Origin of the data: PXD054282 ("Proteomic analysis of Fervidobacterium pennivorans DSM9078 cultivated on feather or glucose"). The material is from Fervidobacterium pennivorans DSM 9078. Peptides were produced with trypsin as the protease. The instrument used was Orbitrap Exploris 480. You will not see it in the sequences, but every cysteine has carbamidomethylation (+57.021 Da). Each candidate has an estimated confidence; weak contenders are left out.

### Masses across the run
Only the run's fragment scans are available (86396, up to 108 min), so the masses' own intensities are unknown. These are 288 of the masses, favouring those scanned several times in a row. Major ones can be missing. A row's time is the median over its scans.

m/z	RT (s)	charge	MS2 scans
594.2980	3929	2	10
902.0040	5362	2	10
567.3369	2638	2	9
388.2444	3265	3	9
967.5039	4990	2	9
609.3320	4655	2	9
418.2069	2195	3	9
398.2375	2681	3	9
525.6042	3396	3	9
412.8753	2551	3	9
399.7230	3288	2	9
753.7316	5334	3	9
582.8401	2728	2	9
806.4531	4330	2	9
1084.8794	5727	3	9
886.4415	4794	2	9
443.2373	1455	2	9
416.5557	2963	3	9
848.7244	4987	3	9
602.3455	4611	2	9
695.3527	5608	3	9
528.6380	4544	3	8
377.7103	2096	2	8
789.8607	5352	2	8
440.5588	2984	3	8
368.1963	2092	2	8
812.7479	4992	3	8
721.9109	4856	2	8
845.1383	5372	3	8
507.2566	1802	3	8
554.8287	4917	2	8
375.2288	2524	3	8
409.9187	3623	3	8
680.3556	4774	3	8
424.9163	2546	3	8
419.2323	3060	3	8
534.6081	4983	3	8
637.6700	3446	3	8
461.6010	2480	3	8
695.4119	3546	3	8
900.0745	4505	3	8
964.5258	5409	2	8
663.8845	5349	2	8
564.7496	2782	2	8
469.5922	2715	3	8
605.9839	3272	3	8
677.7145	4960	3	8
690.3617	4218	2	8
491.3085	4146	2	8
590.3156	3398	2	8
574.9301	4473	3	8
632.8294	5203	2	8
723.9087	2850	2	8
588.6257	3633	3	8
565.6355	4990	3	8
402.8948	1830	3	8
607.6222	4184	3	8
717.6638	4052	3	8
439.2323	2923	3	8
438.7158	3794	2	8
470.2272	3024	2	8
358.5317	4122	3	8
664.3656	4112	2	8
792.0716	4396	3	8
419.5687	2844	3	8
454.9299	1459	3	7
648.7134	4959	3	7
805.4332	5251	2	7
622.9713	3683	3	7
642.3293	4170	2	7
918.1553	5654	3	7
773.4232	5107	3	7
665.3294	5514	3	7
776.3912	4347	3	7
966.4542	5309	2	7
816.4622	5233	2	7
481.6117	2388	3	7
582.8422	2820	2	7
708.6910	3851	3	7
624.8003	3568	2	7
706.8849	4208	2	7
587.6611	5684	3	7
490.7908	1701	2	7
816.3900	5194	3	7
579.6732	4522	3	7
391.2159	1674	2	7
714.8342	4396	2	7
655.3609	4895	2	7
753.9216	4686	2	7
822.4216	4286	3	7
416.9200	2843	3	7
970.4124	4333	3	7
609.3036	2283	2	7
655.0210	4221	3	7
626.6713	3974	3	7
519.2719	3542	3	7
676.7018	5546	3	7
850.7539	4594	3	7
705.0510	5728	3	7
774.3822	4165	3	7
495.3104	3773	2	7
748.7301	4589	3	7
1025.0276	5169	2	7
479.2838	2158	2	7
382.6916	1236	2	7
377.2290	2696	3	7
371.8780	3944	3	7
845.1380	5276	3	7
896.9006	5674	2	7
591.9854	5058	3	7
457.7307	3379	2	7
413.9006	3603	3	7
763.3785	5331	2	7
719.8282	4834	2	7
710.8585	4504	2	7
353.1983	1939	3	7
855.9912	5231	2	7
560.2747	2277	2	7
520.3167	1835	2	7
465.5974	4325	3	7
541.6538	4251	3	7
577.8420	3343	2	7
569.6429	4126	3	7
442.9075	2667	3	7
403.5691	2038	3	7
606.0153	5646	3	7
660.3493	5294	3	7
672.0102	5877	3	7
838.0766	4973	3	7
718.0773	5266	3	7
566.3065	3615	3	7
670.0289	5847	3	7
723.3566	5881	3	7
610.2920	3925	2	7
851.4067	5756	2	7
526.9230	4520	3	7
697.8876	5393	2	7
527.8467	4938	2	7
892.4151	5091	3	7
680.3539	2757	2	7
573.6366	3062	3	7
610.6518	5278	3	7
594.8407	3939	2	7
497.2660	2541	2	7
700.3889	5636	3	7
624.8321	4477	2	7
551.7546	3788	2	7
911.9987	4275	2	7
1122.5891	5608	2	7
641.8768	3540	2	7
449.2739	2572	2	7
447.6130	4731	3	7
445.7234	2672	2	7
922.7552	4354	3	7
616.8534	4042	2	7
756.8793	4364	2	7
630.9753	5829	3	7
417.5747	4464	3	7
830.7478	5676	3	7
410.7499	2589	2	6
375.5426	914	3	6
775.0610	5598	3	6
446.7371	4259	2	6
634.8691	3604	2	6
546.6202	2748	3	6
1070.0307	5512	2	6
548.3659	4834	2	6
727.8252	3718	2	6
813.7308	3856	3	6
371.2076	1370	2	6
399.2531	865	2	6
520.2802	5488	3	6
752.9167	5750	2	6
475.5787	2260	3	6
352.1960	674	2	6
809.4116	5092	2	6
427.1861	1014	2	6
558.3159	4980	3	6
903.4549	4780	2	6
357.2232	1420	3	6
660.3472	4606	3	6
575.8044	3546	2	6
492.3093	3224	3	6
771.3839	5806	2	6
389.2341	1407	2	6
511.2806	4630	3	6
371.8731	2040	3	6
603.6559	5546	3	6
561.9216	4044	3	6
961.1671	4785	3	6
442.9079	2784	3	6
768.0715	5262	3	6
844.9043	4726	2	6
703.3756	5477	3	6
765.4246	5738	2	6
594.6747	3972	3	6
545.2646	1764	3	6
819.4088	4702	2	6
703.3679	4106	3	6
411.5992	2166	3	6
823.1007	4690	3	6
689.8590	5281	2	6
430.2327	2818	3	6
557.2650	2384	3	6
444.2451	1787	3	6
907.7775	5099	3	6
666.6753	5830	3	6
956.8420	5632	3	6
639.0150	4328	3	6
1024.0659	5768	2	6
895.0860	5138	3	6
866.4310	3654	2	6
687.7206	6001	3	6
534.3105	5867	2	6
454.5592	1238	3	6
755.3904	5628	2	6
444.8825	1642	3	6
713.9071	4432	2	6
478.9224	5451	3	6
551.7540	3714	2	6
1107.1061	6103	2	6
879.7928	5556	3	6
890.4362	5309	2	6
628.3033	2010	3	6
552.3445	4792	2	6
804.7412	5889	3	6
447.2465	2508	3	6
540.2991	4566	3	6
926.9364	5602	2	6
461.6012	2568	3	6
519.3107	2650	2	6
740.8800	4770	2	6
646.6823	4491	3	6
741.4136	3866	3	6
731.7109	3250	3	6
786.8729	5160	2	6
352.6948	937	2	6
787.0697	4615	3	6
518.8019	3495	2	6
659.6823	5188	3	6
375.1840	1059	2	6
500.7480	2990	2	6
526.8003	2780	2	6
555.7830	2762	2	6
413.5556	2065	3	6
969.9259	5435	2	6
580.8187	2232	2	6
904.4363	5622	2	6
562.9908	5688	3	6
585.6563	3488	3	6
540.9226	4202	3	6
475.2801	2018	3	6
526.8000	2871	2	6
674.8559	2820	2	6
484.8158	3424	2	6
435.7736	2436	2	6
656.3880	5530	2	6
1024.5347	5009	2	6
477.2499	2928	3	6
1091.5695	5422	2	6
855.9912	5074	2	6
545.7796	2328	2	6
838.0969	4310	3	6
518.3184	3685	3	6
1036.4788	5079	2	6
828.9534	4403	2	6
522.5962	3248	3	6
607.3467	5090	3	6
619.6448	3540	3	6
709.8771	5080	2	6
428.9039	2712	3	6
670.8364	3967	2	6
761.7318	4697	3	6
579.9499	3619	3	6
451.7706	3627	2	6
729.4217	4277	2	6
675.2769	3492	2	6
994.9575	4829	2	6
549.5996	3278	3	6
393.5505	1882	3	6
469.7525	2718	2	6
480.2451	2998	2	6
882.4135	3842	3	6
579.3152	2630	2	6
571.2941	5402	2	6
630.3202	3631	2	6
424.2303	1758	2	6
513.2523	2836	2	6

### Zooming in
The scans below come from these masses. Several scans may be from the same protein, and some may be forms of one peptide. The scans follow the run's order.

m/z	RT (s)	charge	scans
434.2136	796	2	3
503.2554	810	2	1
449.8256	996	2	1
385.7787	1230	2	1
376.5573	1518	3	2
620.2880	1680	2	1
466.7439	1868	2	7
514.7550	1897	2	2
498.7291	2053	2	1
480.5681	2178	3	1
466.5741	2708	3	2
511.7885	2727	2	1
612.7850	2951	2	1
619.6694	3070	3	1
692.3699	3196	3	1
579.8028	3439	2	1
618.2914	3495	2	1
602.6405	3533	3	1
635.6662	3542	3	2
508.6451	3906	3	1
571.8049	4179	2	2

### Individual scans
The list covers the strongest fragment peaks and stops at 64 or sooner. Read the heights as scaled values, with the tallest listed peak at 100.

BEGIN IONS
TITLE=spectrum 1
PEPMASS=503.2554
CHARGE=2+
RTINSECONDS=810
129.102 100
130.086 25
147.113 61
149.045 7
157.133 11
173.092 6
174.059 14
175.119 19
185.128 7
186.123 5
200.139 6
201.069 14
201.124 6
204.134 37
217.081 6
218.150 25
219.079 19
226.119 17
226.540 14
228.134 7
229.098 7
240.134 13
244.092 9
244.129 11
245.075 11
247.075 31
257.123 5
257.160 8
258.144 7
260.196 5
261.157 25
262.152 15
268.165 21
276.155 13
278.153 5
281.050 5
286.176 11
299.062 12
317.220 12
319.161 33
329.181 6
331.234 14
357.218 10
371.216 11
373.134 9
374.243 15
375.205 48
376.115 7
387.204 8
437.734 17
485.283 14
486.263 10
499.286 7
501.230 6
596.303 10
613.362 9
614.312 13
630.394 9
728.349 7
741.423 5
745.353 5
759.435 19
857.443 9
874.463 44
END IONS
Peptide call: MDEQKINK, probability 0.99
Identified fragments:
mz,ion
147.113,y1
261.157,y2
374.243,y3
630.394,y5
759.435,y6
874.463,y7
437.734,y7^2+
247.075,b2
376.115,b3
745.353,b6
129.102,y1-H2O
130.086,y1-NH3
244.129,y2-NH3
357.218,y3-NH3
613.362,y5-NH3
741.423,y6-H2O
371.216,y6-H2O^2+
857.443,y7-NH3
219.079,a2
373.134,int DEQ
499.286,int EQKI
501.230,int DEQK

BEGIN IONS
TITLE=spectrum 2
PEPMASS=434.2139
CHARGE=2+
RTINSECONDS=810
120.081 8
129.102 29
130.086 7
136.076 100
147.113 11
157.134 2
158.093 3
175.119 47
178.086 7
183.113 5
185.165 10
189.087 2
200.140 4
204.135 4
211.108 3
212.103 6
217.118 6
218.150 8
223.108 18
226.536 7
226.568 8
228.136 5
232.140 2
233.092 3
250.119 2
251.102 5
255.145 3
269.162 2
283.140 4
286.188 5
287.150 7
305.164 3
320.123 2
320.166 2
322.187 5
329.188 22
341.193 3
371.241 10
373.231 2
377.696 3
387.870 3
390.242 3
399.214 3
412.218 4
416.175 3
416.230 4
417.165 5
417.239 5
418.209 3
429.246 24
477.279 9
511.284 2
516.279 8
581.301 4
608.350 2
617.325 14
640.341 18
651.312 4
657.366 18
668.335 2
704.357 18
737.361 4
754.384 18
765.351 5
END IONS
Peptide call: YSTSPNAK, probability 0.99
Identified fragments:
mz,ion
147.113,y1
218.150,y2
429.246,y4
516.279,y5
617.325,y6
704.357,y7
251.102,b2
129.102,y1-H2O
130.086,y1-NH3
200.140,y2-H2O
412.218,y4-NH3
233.092,b2-H2O
223.108,a2
283.140,int PNA
136.076,immonium Y

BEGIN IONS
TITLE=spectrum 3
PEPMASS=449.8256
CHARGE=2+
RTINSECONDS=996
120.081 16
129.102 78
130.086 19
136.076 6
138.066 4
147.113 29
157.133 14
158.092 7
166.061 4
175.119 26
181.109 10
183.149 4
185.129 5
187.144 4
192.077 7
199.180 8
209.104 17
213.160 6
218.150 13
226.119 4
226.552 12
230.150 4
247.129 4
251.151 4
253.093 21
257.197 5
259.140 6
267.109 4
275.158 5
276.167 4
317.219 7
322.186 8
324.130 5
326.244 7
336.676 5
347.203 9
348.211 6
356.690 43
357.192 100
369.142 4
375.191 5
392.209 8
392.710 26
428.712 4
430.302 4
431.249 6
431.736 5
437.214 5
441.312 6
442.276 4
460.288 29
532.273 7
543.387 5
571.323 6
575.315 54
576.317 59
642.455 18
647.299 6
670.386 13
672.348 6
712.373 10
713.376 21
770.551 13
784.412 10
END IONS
Peptide call: KKVLIVAK, probability 0.90
Identified fragments:
mz,ion
147.113,y1
218.150,y2
317.219,y3
430.302,y4
543.387,y5
642.455,y6
770.551,y7
257.197,b2
129.102,y1-H2O
130.086,y1-NH3
441.312,prec-NH3^2+

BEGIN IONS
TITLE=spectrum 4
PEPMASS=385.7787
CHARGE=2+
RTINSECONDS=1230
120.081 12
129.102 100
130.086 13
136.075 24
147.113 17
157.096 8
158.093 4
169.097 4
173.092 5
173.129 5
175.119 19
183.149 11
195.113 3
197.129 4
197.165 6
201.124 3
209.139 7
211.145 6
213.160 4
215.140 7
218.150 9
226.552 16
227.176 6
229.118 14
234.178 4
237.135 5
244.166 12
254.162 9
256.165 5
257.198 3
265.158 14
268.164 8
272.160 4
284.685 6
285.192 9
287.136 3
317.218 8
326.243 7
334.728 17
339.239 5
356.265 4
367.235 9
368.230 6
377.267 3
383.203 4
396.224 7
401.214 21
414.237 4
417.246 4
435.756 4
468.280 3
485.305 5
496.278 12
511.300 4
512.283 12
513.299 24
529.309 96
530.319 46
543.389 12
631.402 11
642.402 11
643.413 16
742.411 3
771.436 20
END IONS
Compared with scan 3, this peptide measures about 128.09 Da lighter. Shared peaks include that scan's y1, y2, y3 and y5.
Peptide call: KVLIVAK, probability 0.90
Identified fragments:
mz,ion
147.113,y1
218.150,y2
317.218,y3
543.389,y5
129.102,y1-H2O
130.086,y1-NH3
201.124,y2-NH3
211.145,b2-NH3
377.267,prec-NH3^2+
Likely interfering peptide: KGVVEIPREK, charge 3, m/z 385.57; its peaks: b3 285.192, b5 513.299, y4 529.309, y6 771.436

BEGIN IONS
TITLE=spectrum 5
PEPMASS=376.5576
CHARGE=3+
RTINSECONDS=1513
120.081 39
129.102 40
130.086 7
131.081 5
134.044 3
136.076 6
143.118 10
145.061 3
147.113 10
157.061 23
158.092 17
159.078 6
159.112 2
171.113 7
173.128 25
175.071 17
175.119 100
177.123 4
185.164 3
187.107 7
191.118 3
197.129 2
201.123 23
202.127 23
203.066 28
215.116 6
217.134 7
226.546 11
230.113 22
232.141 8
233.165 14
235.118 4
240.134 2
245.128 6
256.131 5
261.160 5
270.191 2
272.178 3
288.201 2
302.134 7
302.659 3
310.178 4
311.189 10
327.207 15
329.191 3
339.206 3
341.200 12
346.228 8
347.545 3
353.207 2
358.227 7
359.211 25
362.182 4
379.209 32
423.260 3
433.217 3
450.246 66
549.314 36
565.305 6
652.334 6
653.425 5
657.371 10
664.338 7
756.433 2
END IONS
Peptide call: SGVKVPHIYK, probability 0.90
Identified fragments:
mz,ion
147.113,y1
310.178,y2
423.260,y3
657.371,y5
329.191,y5^2+
756.433,y6
347.545,y9^3+
145.061,b2
353.207,b7^2+
129.102,y1-H2O
130.086,y1-NH3
136.076,immonium Y

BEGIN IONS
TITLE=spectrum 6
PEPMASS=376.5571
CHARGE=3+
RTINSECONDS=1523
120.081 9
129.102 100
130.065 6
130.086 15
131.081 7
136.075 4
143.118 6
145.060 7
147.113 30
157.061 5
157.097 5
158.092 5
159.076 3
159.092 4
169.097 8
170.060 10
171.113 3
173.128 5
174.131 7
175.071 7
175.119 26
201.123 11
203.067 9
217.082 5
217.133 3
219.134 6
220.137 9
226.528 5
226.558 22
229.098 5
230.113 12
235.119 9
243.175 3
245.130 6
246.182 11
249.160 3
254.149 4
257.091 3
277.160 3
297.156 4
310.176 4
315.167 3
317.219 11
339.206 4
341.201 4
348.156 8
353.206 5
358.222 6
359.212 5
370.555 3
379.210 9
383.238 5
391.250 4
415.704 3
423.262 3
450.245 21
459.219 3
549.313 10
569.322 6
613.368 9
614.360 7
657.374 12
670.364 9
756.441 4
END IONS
Same precursor as scan 5 and at about the same time. Shared peaks include that scan's b2, b7^2+, y1, y2, y3, y5 and y6.
Peptide call: SGVKVPHIYK, probability 0.99
Identified fragments:
mz,ion
147.113,y1
310.176,y2
423.262,y3
657.374,y5
756.441,y6
145.060,b2
353.206,b7^2+
129.102,y1-H2O
130.086,y1-NH3
370.555,prec-H2O^3+
136.075,immonium Y

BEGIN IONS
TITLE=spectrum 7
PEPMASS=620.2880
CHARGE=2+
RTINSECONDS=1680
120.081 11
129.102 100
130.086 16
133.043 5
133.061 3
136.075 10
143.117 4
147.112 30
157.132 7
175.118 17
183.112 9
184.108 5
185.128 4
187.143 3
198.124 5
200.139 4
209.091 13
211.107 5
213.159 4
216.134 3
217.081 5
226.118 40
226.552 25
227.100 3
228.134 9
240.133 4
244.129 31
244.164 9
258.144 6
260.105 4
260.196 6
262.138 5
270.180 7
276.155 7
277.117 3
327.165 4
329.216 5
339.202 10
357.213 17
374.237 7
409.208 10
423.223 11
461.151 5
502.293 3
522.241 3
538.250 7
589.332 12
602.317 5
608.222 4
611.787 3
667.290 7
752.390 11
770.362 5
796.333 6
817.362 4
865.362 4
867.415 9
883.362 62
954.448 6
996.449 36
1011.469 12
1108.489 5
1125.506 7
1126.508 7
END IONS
Peptide call: DKISEEDFEK, probability 0.99
Identified fragments:
mz,ion
147.112,y1
276.155,y2
423.223,y3
538.250,y4
667.290,y5
796.333,y6
883.362,y7
996.449,y8
244.129,b2
357.213,b3
817.362,b7
129.102,y1-H2O
130.086,y1-NH3
258.144,y2-H2O
865.362,y7-H2O
226.118,b2-H2O
227.100,b2-NH3
339.202,b3-H2O
216.134,a2
329.216,a3
217.081,int SE
277.117,int FE
461.151,int SEED
120.081,immonium F

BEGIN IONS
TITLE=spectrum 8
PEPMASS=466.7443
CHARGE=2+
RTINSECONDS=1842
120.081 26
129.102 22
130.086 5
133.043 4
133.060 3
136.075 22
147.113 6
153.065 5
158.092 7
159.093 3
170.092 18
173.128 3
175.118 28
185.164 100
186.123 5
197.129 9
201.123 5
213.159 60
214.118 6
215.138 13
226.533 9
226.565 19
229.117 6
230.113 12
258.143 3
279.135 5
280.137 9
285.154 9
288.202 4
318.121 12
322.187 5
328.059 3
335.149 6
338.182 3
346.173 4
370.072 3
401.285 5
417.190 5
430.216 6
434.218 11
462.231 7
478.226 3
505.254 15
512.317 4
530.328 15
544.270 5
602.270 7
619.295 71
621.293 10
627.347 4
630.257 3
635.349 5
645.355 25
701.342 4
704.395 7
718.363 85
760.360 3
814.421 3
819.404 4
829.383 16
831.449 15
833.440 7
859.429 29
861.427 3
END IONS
Peptide call: unidentified

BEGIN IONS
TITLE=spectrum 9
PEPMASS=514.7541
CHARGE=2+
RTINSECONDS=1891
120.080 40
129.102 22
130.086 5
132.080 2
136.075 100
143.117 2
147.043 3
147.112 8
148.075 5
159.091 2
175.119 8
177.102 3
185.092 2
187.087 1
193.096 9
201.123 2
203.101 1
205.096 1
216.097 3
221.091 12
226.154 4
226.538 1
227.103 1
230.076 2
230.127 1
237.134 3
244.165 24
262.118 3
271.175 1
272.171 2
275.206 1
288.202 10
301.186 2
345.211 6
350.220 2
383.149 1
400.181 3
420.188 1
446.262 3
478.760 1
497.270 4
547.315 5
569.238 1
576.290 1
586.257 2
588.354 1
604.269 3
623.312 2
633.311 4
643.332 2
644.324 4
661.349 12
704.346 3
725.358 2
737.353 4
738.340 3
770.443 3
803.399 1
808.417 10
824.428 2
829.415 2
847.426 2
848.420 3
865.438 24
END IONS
Peptide call: YGFNTTTPK, probability 0.99
Identified fragments:
mz,ion
147.112,y1
244.165,y2
345.211,y3
446.262,y4
661.349,y6
808.417,y7
865.438,y8
221.091,b2
129.102,y1-H2O
130.086,y1-NH3
226.154,y2-H2O
643.332,y6-H2O
644.324,y6-NH3
847.426,y8-H2O
193.096,a2
177.102,int GF-CO
185.092,int TT-H2O
203.101,int TT
205.096,int GF
216.097,int NT
262.118,int FN
420.188,int GFNT
120.080,immonium F
136.075,immonium Y

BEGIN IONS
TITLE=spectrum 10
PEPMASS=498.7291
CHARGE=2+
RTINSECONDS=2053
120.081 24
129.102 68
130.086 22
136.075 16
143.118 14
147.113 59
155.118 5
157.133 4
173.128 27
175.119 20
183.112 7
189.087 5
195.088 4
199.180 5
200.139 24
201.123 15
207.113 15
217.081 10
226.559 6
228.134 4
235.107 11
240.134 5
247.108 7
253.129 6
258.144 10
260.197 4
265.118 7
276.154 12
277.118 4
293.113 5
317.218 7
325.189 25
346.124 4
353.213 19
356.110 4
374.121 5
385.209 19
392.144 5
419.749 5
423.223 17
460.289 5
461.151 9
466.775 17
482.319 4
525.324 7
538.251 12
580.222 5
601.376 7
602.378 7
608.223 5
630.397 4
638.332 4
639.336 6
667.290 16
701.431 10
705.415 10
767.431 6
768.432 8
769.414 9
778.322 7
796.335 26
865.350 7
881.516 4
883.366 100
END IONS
Relative to scan 7, this peptide measures about 243.12 Da lighter. The peaks in common include scan 7's y1, y2, y3, y4, y5, y6 and y7.
Peptide call: ISEEDFEK, probability 0.99
Identified fragments:
mz,ion
147.113,y1
276.154,y2
423.223,y3
538.251,y4
667.290,y5
796.335,y6
883.366,y7
201.123,b2
129.102,y1-H2O
130.086,y1-NH3
258.144,y2-H2O
778.322,y6-H2O
865.350,y7-H2O
183.112,b2-H2O
173.128,a2
189.087,int SE-CO
217.081,int SE
277.118,int FE
346.124,int SEE
356.110,int EED-H2O
374.121,int EED
392.144,int EDF
461.151,int SEED
120.081,immonium F

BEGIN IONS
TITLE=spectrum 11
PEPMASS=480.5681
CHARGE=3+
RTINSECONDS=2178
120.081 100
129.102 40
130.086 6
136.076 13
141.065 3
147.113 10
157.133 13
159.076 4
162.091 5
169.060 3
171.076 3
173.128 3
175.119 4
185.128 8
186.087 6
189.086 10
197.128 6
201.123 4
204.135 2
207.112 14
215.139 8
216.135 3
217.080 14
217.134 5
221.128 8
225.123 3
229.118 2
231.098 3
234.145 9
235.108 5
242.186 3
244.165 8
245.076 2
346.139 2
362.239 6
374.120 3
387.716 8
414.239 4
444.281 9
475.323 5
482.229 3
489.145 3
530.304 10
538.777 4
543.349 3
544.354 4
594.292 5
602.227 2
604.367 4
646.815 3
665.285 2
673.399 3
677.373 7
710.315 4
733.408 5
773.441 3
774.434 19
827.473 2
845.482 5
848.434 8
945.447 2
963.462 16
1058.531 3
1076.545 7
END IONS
Peptide call: FSELDDEELKSK, probability 0.99
Identified fragments:
mz,ion
147.113,y1
234.145,y2
362.239,y3
475.323,y4
604.367,y5
733.408,y6
848.434,y7
963.462,y8
482.229,y8^2+
1076.545,y9
538.777,y9^2+
646.815,y11^2+
235.108,b2
129.102,y1-H2O
130.086,y1-NH3
216.135,y2-H2O
945.447,y8-H2O
1058.531,y9-H2O
594.292,y10-H2O^2+
346.139,b3-H2O
207.112,a2
189.086,int SE-CO
201.123,int LD-CO
217.080,int SE
229.118,int LD
242.186,int LK
245.076,int DE
374.120,int DEE
489.145,int DDEE
120.081,immonium F

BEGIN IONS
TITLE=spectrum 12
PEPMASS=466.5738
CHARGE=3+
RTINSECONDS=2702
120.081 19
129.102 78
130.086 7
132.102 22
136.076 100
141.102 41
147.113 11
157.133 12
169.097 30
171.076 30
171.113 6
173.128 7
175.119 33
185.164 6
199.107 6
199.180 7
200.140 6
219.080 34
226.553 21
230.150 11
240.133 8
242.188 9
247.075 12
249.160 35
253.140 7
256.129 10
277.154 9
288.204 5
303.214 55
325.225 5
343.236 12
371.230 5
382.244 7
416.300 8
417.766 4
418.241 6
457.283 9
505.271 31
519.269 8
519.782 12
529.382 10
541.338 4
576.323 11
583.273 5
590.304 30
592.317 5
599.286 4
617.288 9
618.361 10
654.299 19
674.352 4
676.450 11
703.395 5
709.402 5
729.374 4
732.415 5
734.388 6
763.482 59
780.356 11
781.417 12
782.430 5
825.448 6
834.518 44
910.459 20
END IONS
Peptide call: DMLKEYLSDKR, probability 0.99
Identified fragments:
mz,ion
175.119,y1
303.214,y2
418.241,y3
505.271,y4
253.140,y4^2+
618.361,y5
781.417,y6
910.459,y7
519.782,y8^2+
576.323,y9^2+
247.075,b2
617.288,b5
780.356,b6
599.286,b5-H2O
219.080,a2
371.230,int LKE
136.076,immonium Y

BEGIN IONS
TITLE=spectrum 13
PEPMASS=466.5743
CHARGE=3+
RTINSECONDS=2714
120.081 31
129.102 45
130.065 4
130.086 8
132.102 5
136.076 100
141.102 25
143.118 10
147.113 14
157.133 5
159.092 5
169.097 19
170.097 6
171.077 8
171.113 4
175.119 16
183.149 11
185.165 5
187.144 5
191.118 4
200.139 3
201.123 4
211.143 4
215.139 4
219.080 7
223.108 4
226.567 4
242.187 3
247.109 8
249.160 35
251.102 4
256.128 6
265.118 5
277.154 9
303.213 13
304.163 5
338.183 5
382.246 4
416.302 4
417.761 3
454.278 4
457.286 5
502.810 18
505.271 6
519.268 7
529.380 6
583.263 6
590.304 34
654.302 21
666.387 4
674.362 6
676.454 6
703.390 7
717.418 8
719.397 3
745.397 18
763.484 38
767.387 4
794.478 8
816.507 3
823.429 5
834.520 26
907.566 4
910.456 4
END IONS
The same precursor as scan 12 and at about the same time. Recurring here: that scan's y1, y2, y4 and y7.
Peptide call: DMLKEYLSDKR, probability 0.70; else none of these, probability 0.30
Identified fragments:
mz,ion
175.119,y1
303.213,y2
505.271,y4
910.456,y7
219.080,a2
136.076,immonium Y

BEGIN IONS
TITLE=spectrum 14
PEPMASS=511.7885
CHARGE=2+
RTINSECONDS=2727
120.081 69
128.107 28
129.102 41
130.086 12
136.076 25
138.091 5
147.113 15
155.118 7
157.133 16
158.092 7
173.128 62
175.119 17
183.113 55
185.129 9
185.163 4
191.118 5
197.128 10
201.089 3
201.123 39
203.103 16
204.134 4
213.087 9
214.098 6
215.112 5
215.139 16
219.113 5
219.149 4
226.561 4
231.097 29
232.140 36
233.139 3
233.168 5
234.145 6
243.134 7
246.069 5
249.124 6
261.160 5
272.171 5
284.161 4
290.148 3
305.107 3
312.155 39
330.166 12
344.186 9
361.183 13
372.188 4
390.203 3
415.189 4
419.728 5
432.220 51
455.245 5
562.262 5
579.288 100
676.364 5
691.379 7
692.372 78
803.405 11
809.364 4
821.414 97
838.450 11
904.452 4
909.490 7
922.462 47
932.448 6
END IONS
Peptide call: IAFGKDMLK, probability 0.95
Identified fragments:
mz,ion
147.113,y1
691.379,y6
838.450,y7
419.728,y7^2+
909.490,y8
455.245,y8^2+
185.129,b2
129.102,y1-H2O
130.086,y1-NH3
821.414,y7-NH3
157.133,a2
120.081,immonium F
Likely interfering peptide: VTELFAEGR, charge 2, m/z 511.27; its peaks: y1 175.119, b2 201.123, y2 232.140, b3 330.166, y3 361.183, y4 432.220, y5 579.288, y6 692.372, y8 922.462

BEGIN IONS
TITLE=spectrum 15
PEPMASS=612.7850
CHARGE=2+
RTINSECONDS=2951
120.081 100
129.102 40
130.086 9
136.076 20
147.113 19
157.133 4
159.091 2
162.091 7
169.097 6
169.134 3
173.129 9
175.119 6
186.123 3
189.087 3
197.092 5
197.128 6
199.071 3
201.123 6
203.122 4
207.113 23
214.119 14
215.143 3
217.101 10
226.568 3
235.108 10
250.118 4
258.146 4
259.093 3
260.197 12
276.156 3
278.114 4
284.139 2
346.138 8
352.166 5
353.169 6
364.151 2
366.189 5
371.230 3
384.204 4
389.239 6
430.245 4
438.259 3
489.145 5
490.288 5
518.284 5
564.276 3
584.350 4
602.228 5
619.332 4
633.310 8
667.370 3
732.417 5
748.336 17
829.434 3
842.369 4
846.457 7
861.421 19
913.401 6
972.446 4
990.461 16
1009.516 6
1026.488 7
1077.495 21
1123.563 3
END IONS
Against scan 11, this peptide measures about 215.13 Da lighter. Shared peaks include scan 11's b2 and y1. Moved by the same mass: scan 11's y4 to 260.197 (y2 here), y5 to 389.239 (y3 here), y6 to 518.284 (y4 here), y7 to 633.310 (y5 here), y8 to 748.336 (y6 here).
Peptide call: FSELDDEELK, probability 0.99
Identified fragments:
mz,ion
147.113,y1
260.197,y2
389.239,y3
518.284,y4
633.310,y5
748.336,y6
861.421,y7
990.461,y8
1077.495,y9
235.108,b2
364.151,b3
129.102,y1-H2O
130.086,y1-NH3
371.230,y3-H2O
972.446,y8-H2O
346.138,b3-H2O
207.113,a2
259.093,int EE
489.145,int DDEE
120.081,immonium F

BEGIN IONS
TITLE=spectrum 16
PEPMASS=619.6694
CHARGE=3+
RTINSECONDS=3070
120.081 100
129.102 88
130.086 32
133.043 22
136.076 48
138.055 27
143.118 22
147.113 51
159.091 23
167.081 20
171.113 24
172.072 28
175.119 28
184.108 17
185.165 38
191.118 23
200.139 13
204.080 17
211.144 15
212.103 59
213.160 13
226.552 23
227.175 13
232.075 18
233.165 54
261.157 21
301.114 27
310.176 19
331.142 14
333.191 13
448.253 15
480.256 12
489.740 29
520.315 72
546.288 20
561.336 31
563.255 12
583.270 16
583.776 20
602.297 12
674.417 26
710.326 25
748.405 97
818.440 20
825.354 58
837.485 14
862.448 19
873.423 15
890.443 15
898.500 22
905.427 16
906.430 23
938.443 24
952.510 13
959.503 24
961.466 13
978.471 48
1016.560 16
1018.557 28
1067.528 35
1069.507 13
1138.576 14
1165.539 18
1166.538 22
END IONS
Peptide call: LVKENLSNPNPMPLYK, probability 0.90
Identified fragments:
mz,ion
147.113,y1
310.176,y2
520.315,y4
748.405,y6
862.448,y7
959.503,y8
480.256,y8^2+
213.160,b2
898.500,b8
129.102,y1-H2O
130.086,y1-NH3
185.165,a2
602.297,int PMPLY
136.076,immonium Y

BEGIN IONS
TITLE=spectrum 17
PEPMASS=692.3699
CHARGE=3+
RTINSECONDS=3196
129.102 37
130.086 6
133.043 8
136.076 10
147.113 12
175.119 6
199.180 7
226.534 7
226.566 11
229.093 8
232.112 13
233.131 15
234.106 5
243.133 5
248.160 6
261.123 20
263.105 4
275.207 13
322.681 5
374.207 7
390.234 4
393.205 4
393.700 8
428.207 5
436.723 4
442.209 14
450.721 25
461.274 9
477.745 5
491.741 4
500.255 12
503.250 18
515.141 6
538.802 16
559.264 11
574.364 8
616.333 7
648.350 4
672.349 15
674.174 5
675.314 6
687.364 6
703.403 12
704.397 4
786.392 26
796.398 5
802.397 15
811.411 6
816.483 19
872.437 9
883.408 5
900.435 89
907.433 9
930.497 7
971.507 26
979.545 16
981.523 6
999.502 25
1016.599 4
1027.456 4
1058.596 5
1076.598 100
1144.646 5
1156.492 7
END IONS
Peptide call: IRCEINNVPYIEIADKK, probability 0.99
Identified fragments:
mz,ion
147.113,y1
275.207,y2
390.234,y3
461.274,y4
703.403,y6
816.483,y7
979.545,y8
1076.598,y9
538.802,y9^2+
559.264,b4
672.349,b5
786.392,b6
393.700,b6^2+
900.435,b7
450.721,b7^2+
999.502,b8
500.255,b8^2+
129.102,y1-H2O
130.086,y1-NH3
1058.596,y9-H2O
883.408,b7-NH3
442.209,b7-NH3^2+
491.741,b8-NH3^2+
872.437,a7
971.507,a8
229.093,int NN
243.133,int EI
261.123,int PY
374.207,int PYI
503.250,int PYIE
616.333,int PYIEI
133.043,immonium C(cam)
136.076,immonium Y

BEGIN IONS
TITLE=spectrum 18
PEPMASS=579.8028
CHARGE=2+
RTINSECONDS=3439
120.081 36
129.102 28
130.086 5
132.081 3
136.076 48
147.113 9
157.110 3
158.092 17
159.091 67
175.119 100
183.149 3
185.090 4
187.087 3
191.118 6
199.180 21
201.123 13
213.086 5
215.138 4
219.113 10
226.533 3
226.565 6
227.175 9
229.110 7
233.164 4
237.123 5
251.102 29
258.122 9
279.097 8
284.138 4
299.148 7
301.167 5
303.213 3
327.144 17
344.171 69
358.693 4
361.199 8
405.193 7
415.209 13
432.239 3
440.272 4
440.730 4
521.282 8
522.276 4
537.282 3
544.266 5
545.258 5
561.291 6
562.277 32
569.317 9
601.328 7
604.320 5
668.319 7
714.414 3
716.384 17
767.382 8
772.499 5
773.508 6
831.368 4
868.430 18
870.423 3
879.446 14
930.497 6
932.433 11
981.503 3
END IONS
Peptide call: ILTYM(ox)GFAAR, probability 0.99
Identified fragments:
mz,ion
175.119,y1
521.282,y5
668.319,y6
932.433,y8
227.175,b2
158.092,y1-NH3
604.320,y6-CH4SO
767.382,y7-CH4SO
868.430,y8-CH4SO
199.180,a2
120.081,immonium F
136.076,immonium Y

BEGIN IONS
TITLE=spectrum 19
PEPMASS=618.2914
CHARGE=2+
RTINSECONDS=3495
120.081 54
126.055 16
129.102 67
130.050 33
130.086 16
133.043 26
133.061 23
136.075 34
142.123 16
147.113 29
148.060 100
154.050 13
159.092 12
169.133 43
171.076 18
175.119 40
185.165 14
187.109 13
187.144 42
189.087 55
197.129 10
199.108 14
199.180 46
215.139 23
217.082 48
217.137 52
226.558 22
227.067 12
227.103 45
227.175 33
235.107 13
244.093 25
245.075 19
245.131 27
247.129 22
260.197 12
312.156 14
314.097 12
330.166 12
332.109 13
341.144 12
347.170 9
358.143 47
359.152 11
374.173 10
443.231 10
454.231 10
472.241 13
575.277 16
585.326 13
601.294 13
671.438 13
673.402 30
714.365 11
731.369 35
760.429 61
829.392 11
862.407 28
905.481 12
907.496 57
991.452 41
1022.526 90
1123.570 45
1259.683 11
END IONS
Peptide call: LMEMGVIDRDG, probability 0.90
Identified fragments:
mz,ion
347.170,y3
575.277,y5
731.369,y7
862.407,y8
991.452,y9
245.131,b2
374.173,b3
217.137,a2
Likely interfering peptide: ITDFSGNTLIR, charge 2, m/z 618.83; its peaks: y1 175.119, b2 215.139, b3 330.166, y6 673.402, y7 760.429, y8 907.496, y9 1022.526, y10 1123.570

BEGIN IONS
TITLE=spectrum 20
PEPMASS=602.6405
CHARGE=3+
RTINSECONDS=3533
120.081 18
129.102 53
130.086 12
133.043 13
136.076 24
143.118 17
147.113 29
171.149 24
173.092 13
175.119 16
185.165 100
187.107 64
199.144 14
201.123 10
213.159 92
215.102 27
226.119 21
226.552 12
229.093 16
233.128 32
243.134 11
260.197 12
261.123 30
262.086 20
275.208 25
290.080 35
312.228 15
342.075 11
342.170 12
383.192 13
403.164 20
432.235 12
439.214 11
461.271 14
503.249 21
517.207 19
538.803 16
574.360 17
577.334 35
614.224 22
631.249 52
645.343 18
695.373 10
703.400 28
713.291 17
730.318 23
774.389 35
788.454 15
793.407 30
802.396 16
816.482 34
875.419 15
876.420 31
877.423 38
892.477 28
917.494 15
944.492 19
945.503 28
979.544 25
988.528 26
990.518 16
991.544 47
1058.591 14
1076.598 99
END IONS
Against scan 17, the neutral mass is about 269.19 Da lighter. The peaks in common include that scan's y1, y2, y4, y6, y7, y8, y9 and y9^2+. Moved by the same mass: scan 17's b4 to 290.080 (b2 here), b5 to 403.164 (b3 here), b6 to 517.207 (b4 here), b7 to 631.249 (b5 here), b8 to 730.318 (b6 here).
Peptide call: CEINNVPYIEIADKK, probability 0.99
Identified fragments:
mz,ion
147.113,y1
275.208,y2
461.271,y4
574.360,y5
703.400,y6
816.482,y7
979.544,y8
1076.598,y9
538.803,y9^2+
290.080,b2
403.164,b3
517.207,b4
631.249,b5
730.318,b6
129.102,y1-H2O
130.086,y1-NH3
187.107,y3-NH3^2+
1058.591,y9-H2O
614.224,b5-NH3
713.291,b6-NH3
133.043,a1
262.086,a2
503.249,int PYIE
136.076,immonium Y
Likely interfering peptide: VIVVTDPVAYK, charge 2, m/z 602.35; its peaks: b2 213.159, b3 312.228, y5 577.334, y7 793.407, y8 892.477, y9 991.544

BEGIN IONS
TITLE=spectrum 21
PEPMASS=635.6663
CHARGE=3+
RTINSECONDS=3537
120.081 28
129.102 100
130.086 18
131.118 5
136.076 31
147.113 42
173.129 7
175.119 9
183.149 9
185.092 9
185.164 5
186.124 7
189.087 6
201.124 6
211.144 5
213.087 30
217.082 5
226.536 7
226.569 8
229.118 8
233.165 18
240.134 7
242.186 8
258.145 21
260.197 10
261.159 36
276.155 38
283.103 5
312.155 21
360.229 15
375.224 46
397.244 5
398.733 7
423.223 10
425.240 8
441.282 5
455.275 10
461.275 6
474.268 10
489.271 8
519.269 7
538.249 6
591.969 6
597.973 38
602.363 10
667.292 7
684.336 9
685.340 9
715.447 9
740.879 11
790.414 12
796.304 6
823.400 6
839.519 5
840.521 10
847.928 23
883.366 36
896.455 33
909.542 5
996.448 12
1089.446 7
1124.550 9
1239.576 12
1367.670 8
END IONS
Relative to scan 7, this peptide measures about 665.42 Da heavier. Shared peaks include scan 7's y1, y2, y3, y4, y5, y7 and y8. Moved by the same mass: that scan's b2 to 909.542 (b8 here).
Peptide call: IPDVLKDKISEEDFEK, probability 0.75; else IPDVIKDKISEEDFEK, probability 0.25
Leucine and isoleucine cannot be told apart here.
Identified fragments, assuming the first:
mz,ion
147.113,y1
276.155,y2
423.223,y3
538.249,y4
667.292,y5
883.366,y7
996.448,y8
1124.550,y9
1239.576,y10
1367.670,y11
684.336,y11^2+
740.879,y12^2+
790.414,y13^2+
847.928,y14^2+
896.455,y15^2+
597.973,y15^3+
211.144,b2
425.240,b4
909.542,b8
455.275,b8^2+
129.102,y1-H2O
130.086,y1-NH3
258.145,y2-H2O
183.149,a2
397.244,a4
312.155,int PDV
120.081,immonium F

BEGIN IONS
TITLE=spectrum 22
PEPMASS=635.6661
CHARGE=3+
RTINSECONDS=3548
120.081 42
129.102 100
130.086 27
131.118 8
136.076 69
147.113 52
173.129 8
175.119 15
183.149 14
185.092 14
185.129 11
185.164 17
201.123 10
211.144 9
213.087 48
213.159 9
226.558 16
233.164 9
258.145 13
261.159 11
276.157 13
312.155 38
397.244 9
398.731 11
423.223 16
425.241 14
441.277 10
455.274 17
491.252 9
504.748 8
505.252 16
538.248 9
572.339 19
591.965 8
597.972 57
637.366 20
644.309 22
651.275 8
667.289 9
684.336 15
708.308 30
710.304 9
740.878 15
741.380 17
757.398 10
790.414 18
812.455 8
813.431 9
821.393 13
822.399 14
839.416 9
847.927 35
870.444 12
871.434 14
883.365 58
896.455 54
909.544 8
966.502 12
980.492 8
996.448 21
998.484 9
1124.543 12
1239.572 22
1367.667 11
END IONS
Against scan 7, the neutral mass is about 665.42 Da heavier. The peaks in common include scan 7's y1, y2, y3, y4, y5, y7 and y8. Moved by the same mass: scan 7's b2 to 909.544 (b8 here).
Peptide call: IPDVLKDKISEEDFEK, probability 0.75; else IPDVIKDKISEEDFEK, probability 0.25
Leucine and isoleucine cannot be told apart here.
Identified fragments, assuming the first:
mz,ion
147.113,y1
276.157,y2
423.223,y3
538.248,y4
667.289,y5
883.365,y7
996.448,y8
1124.543,y9
1239.572,y10
1367.667,y11
684.336,y11^2+
740.878,y12^2+
790.414,y13^2+
847.927,y14^2+
896.455,y15^2+
597.972,y15^3+
211.144,b2
425.241,b4
909.544,b8
455.274,b8^2+
129.102,y1-H2O
130.086,y1-NH3
258.145,y2-H2O
839.416,y14-NH3^2+
871.434,b15-NH3^2+
183.149,a2
397.244,a4
173.129,int IS-CO
185.092,int PD-CO
185.164,int VL-CO
201.123,int IS
213.087,int PD
213.159,int VL
312.155,int PDV
120.081,immonium F
741.380,y12^2+ isotope

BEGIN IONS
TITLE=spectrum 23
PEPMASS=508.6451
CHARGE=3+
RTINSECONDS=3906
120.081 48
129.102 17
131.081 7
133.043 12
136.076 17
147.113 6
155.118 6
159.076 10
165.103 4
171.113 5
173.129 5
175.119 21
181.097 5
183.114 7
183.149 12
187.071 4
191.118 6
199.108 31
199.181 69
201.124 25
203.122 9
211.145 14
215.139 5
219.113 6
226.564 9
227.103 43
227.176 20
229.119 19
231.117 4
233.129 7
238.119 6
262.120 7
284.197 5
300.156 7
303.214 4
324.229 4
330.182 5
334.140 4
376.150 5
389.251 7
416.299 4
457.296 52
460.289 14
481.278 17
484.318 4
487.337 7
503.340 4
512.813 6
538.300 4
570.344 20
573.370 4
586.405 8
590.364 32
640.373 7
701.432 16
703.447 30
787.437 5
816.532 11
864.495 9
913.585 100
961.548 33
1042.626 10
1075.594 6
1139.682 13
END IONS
Peptide call: LLGTPEPLISSLKR, probability 0.99
Identified fragments:
mz,ion
175.119,y1
303.214,y2
416.299,y3
590.364,y5
703.447,y6
816.532,y7
913.585,y8
457.296,y8^2+
1042.626,y9
1139.682,y10
570.344,y10^2+
227.176,b2
284.197,b3
512.813,y9-H2O^2+
640.373,y12-H2O^2+
199.181,a2
131.081,int GT-CO
159.076,int GT
171.113,int LG
173.129,int IS-CO
181.097,int TP-H2O
183.114,int IS-H2O
183.149,int PL-CO
199.108,int TP
201.124,int IS
211.145,int PL
227.103,int PE
324.229,int PLI
Likely interfering peptide: KLEILNENIATLR, charge 3, m/z 509.64; its peaks: y3 389.251, y4 460.289, b4 484.318, y5 573.370

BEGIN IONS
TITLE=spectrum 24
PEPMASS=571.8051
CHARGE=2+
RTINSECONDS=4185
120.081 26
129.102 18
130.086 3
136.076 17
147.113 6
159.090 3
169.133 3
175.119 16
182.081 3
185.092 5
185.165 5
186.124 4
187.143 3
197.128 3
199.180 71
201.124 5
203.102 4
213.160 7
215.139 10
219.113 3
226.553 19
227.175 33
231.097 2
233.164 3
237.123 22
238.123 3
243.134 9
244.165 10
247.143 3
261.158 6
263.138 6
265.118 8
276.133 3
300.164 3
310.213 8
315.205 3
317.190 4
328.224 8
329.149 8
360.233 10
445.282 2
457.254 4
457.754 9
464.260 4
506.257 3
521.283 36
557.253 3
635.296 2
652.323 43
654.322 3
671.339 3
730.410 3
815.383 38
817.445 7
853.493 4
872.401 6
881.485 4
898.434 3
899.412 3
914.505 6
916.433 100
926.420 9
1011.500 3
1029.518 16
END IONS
Compared with scan 18, this peptide measures about 16.00 Da lighter. The peaks in common include that scan's b2, y1 and y5. Moved by the same mass: that scan's y6 to 652.323, y8 to 916.433.
Peptide call: ILTYMGFAAR, probability 0.99
Identified fragments:
mz,ion
175.119,y1
317.190,y3
464.260,y4
521.283,y5
652.323,y6
815.383,y7
916.433,y8
1029.518,y9
227.175,b2
328.224,b3
300.164,y3-NH3
635.296,y6-NH3
899.412,y8-NH3
1011.500,y9-H2O
506.257,y9-H2O^2+
310.213,b3-H2O
199.180,a2
187.143,int LT-CO
197.128,int LT-H2O
215.139,int LT
219.113,int FA
237.123,int TY-CO
265.118,int TY
276.133,int GFA
120.081,immonium F
136.076,immonium Y

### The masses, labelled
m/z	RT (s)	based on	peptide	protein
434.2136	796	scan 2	YSTSPNAK	Zn-dependent protease with chaperone function (H9UE03)
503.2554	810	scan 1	MDEQKINK	Ribosomal protein HS6-type (S12/L30/L7a) (H9UBW8)
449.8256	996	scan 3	KKVLIVAK	Ribosomal protein HS6-type (S12/L30/L7a) (H9UBW8)
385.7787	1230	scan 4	KVLIVAK	Ribosomal protein HS6-type (S12/L30/L7a) (H9UBW8)
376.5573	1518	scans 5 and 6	SGVKVPHIYK	Zn-dependent protease with chaperone function (H9UE03)
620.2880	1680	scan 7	DKISEEDFEK	Zn-dependent protease with chaperone function (H9UE03)
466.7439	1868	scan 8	unassigned	-
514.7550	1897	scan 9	YGFNTTTPK	Zn-dependent protease with chaperone function (H9UE03)
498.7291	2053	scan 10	ISEEDFEK	Zn-dependent protease with chaperone function (H9UE03)
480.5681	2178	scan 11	FSELDDEELKSK	Zn-dependent protease with chaperone function (H9UE03)
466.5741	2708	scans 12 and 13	DMLKEYLSDKR	Ribosomal protein HS6-type (S12/L30/L7a) (H9UBW8)
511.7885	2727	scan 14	IAFGKDMLK	Ribosomal protein HS6-type (S12/L30/L7a) (H9UBW8)
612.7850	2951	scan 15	FSELDDEELK	Zn-dependent protease with chaperone function (H9UE03)
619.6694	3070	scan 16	LVKENLSNPNPMPLYK	Zn-dependent protease with chaperone function (H9UE03)
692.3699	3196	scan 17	IRCEINNVPYIEIADKK	Ribosomal protein HS6-type (S12/L30/L7a) (H9UBW8)
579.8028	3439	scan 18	ILTYM(ox)GFAAR	Ribosomal protein HS6-type (S12/L30/L7a) (H9UBW8)
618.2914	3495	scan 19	LMEMGVIDRDG	Zn-dependent protease with chaperone function (H9UE03)
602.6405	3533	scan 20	CEINNVPYIEIADKK	Ribosomal protein HS6-type (S12/L30/L7a) (H9UBW8)
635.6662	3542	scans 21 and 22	IPDVLKDKISEEDFEK (I or L uncertain)	Zn-dependent protease with chaperone function (H9UE03)
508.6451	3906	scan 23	LLGTPEPLISSLKR	Zn-dependent protease with chaperone function (H9UE03)
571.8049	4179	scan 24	ILTYMGFAAR	Ribosomal protein HS6-type (S12/L30/L7a) (H9UBW8)

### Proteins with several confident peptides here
- Scans 1, 3, 4, 12, 14, 17, 18, 20 and 24: 8 peptides of Ribosomal protein HS6-type (S12/L30/L7a) (Ferpe_0899, H9UBW8). These scans cover residues 1-18, 22-37, 40-47 and 59-75 of its 107 residues. Scan 13 may belong here too.
- Scans 2, 5, 6, 7, 9, 10, 11, 15, 16, 19, 21, 22 and 23: 11 peptides of Zn-dependent protease with chaperone function (Ferpe_1688, H9UE03). These scans cover residues 30-53, 131-139, 203-214, 222-231, 360-389 and 405-415 of its 415 residues.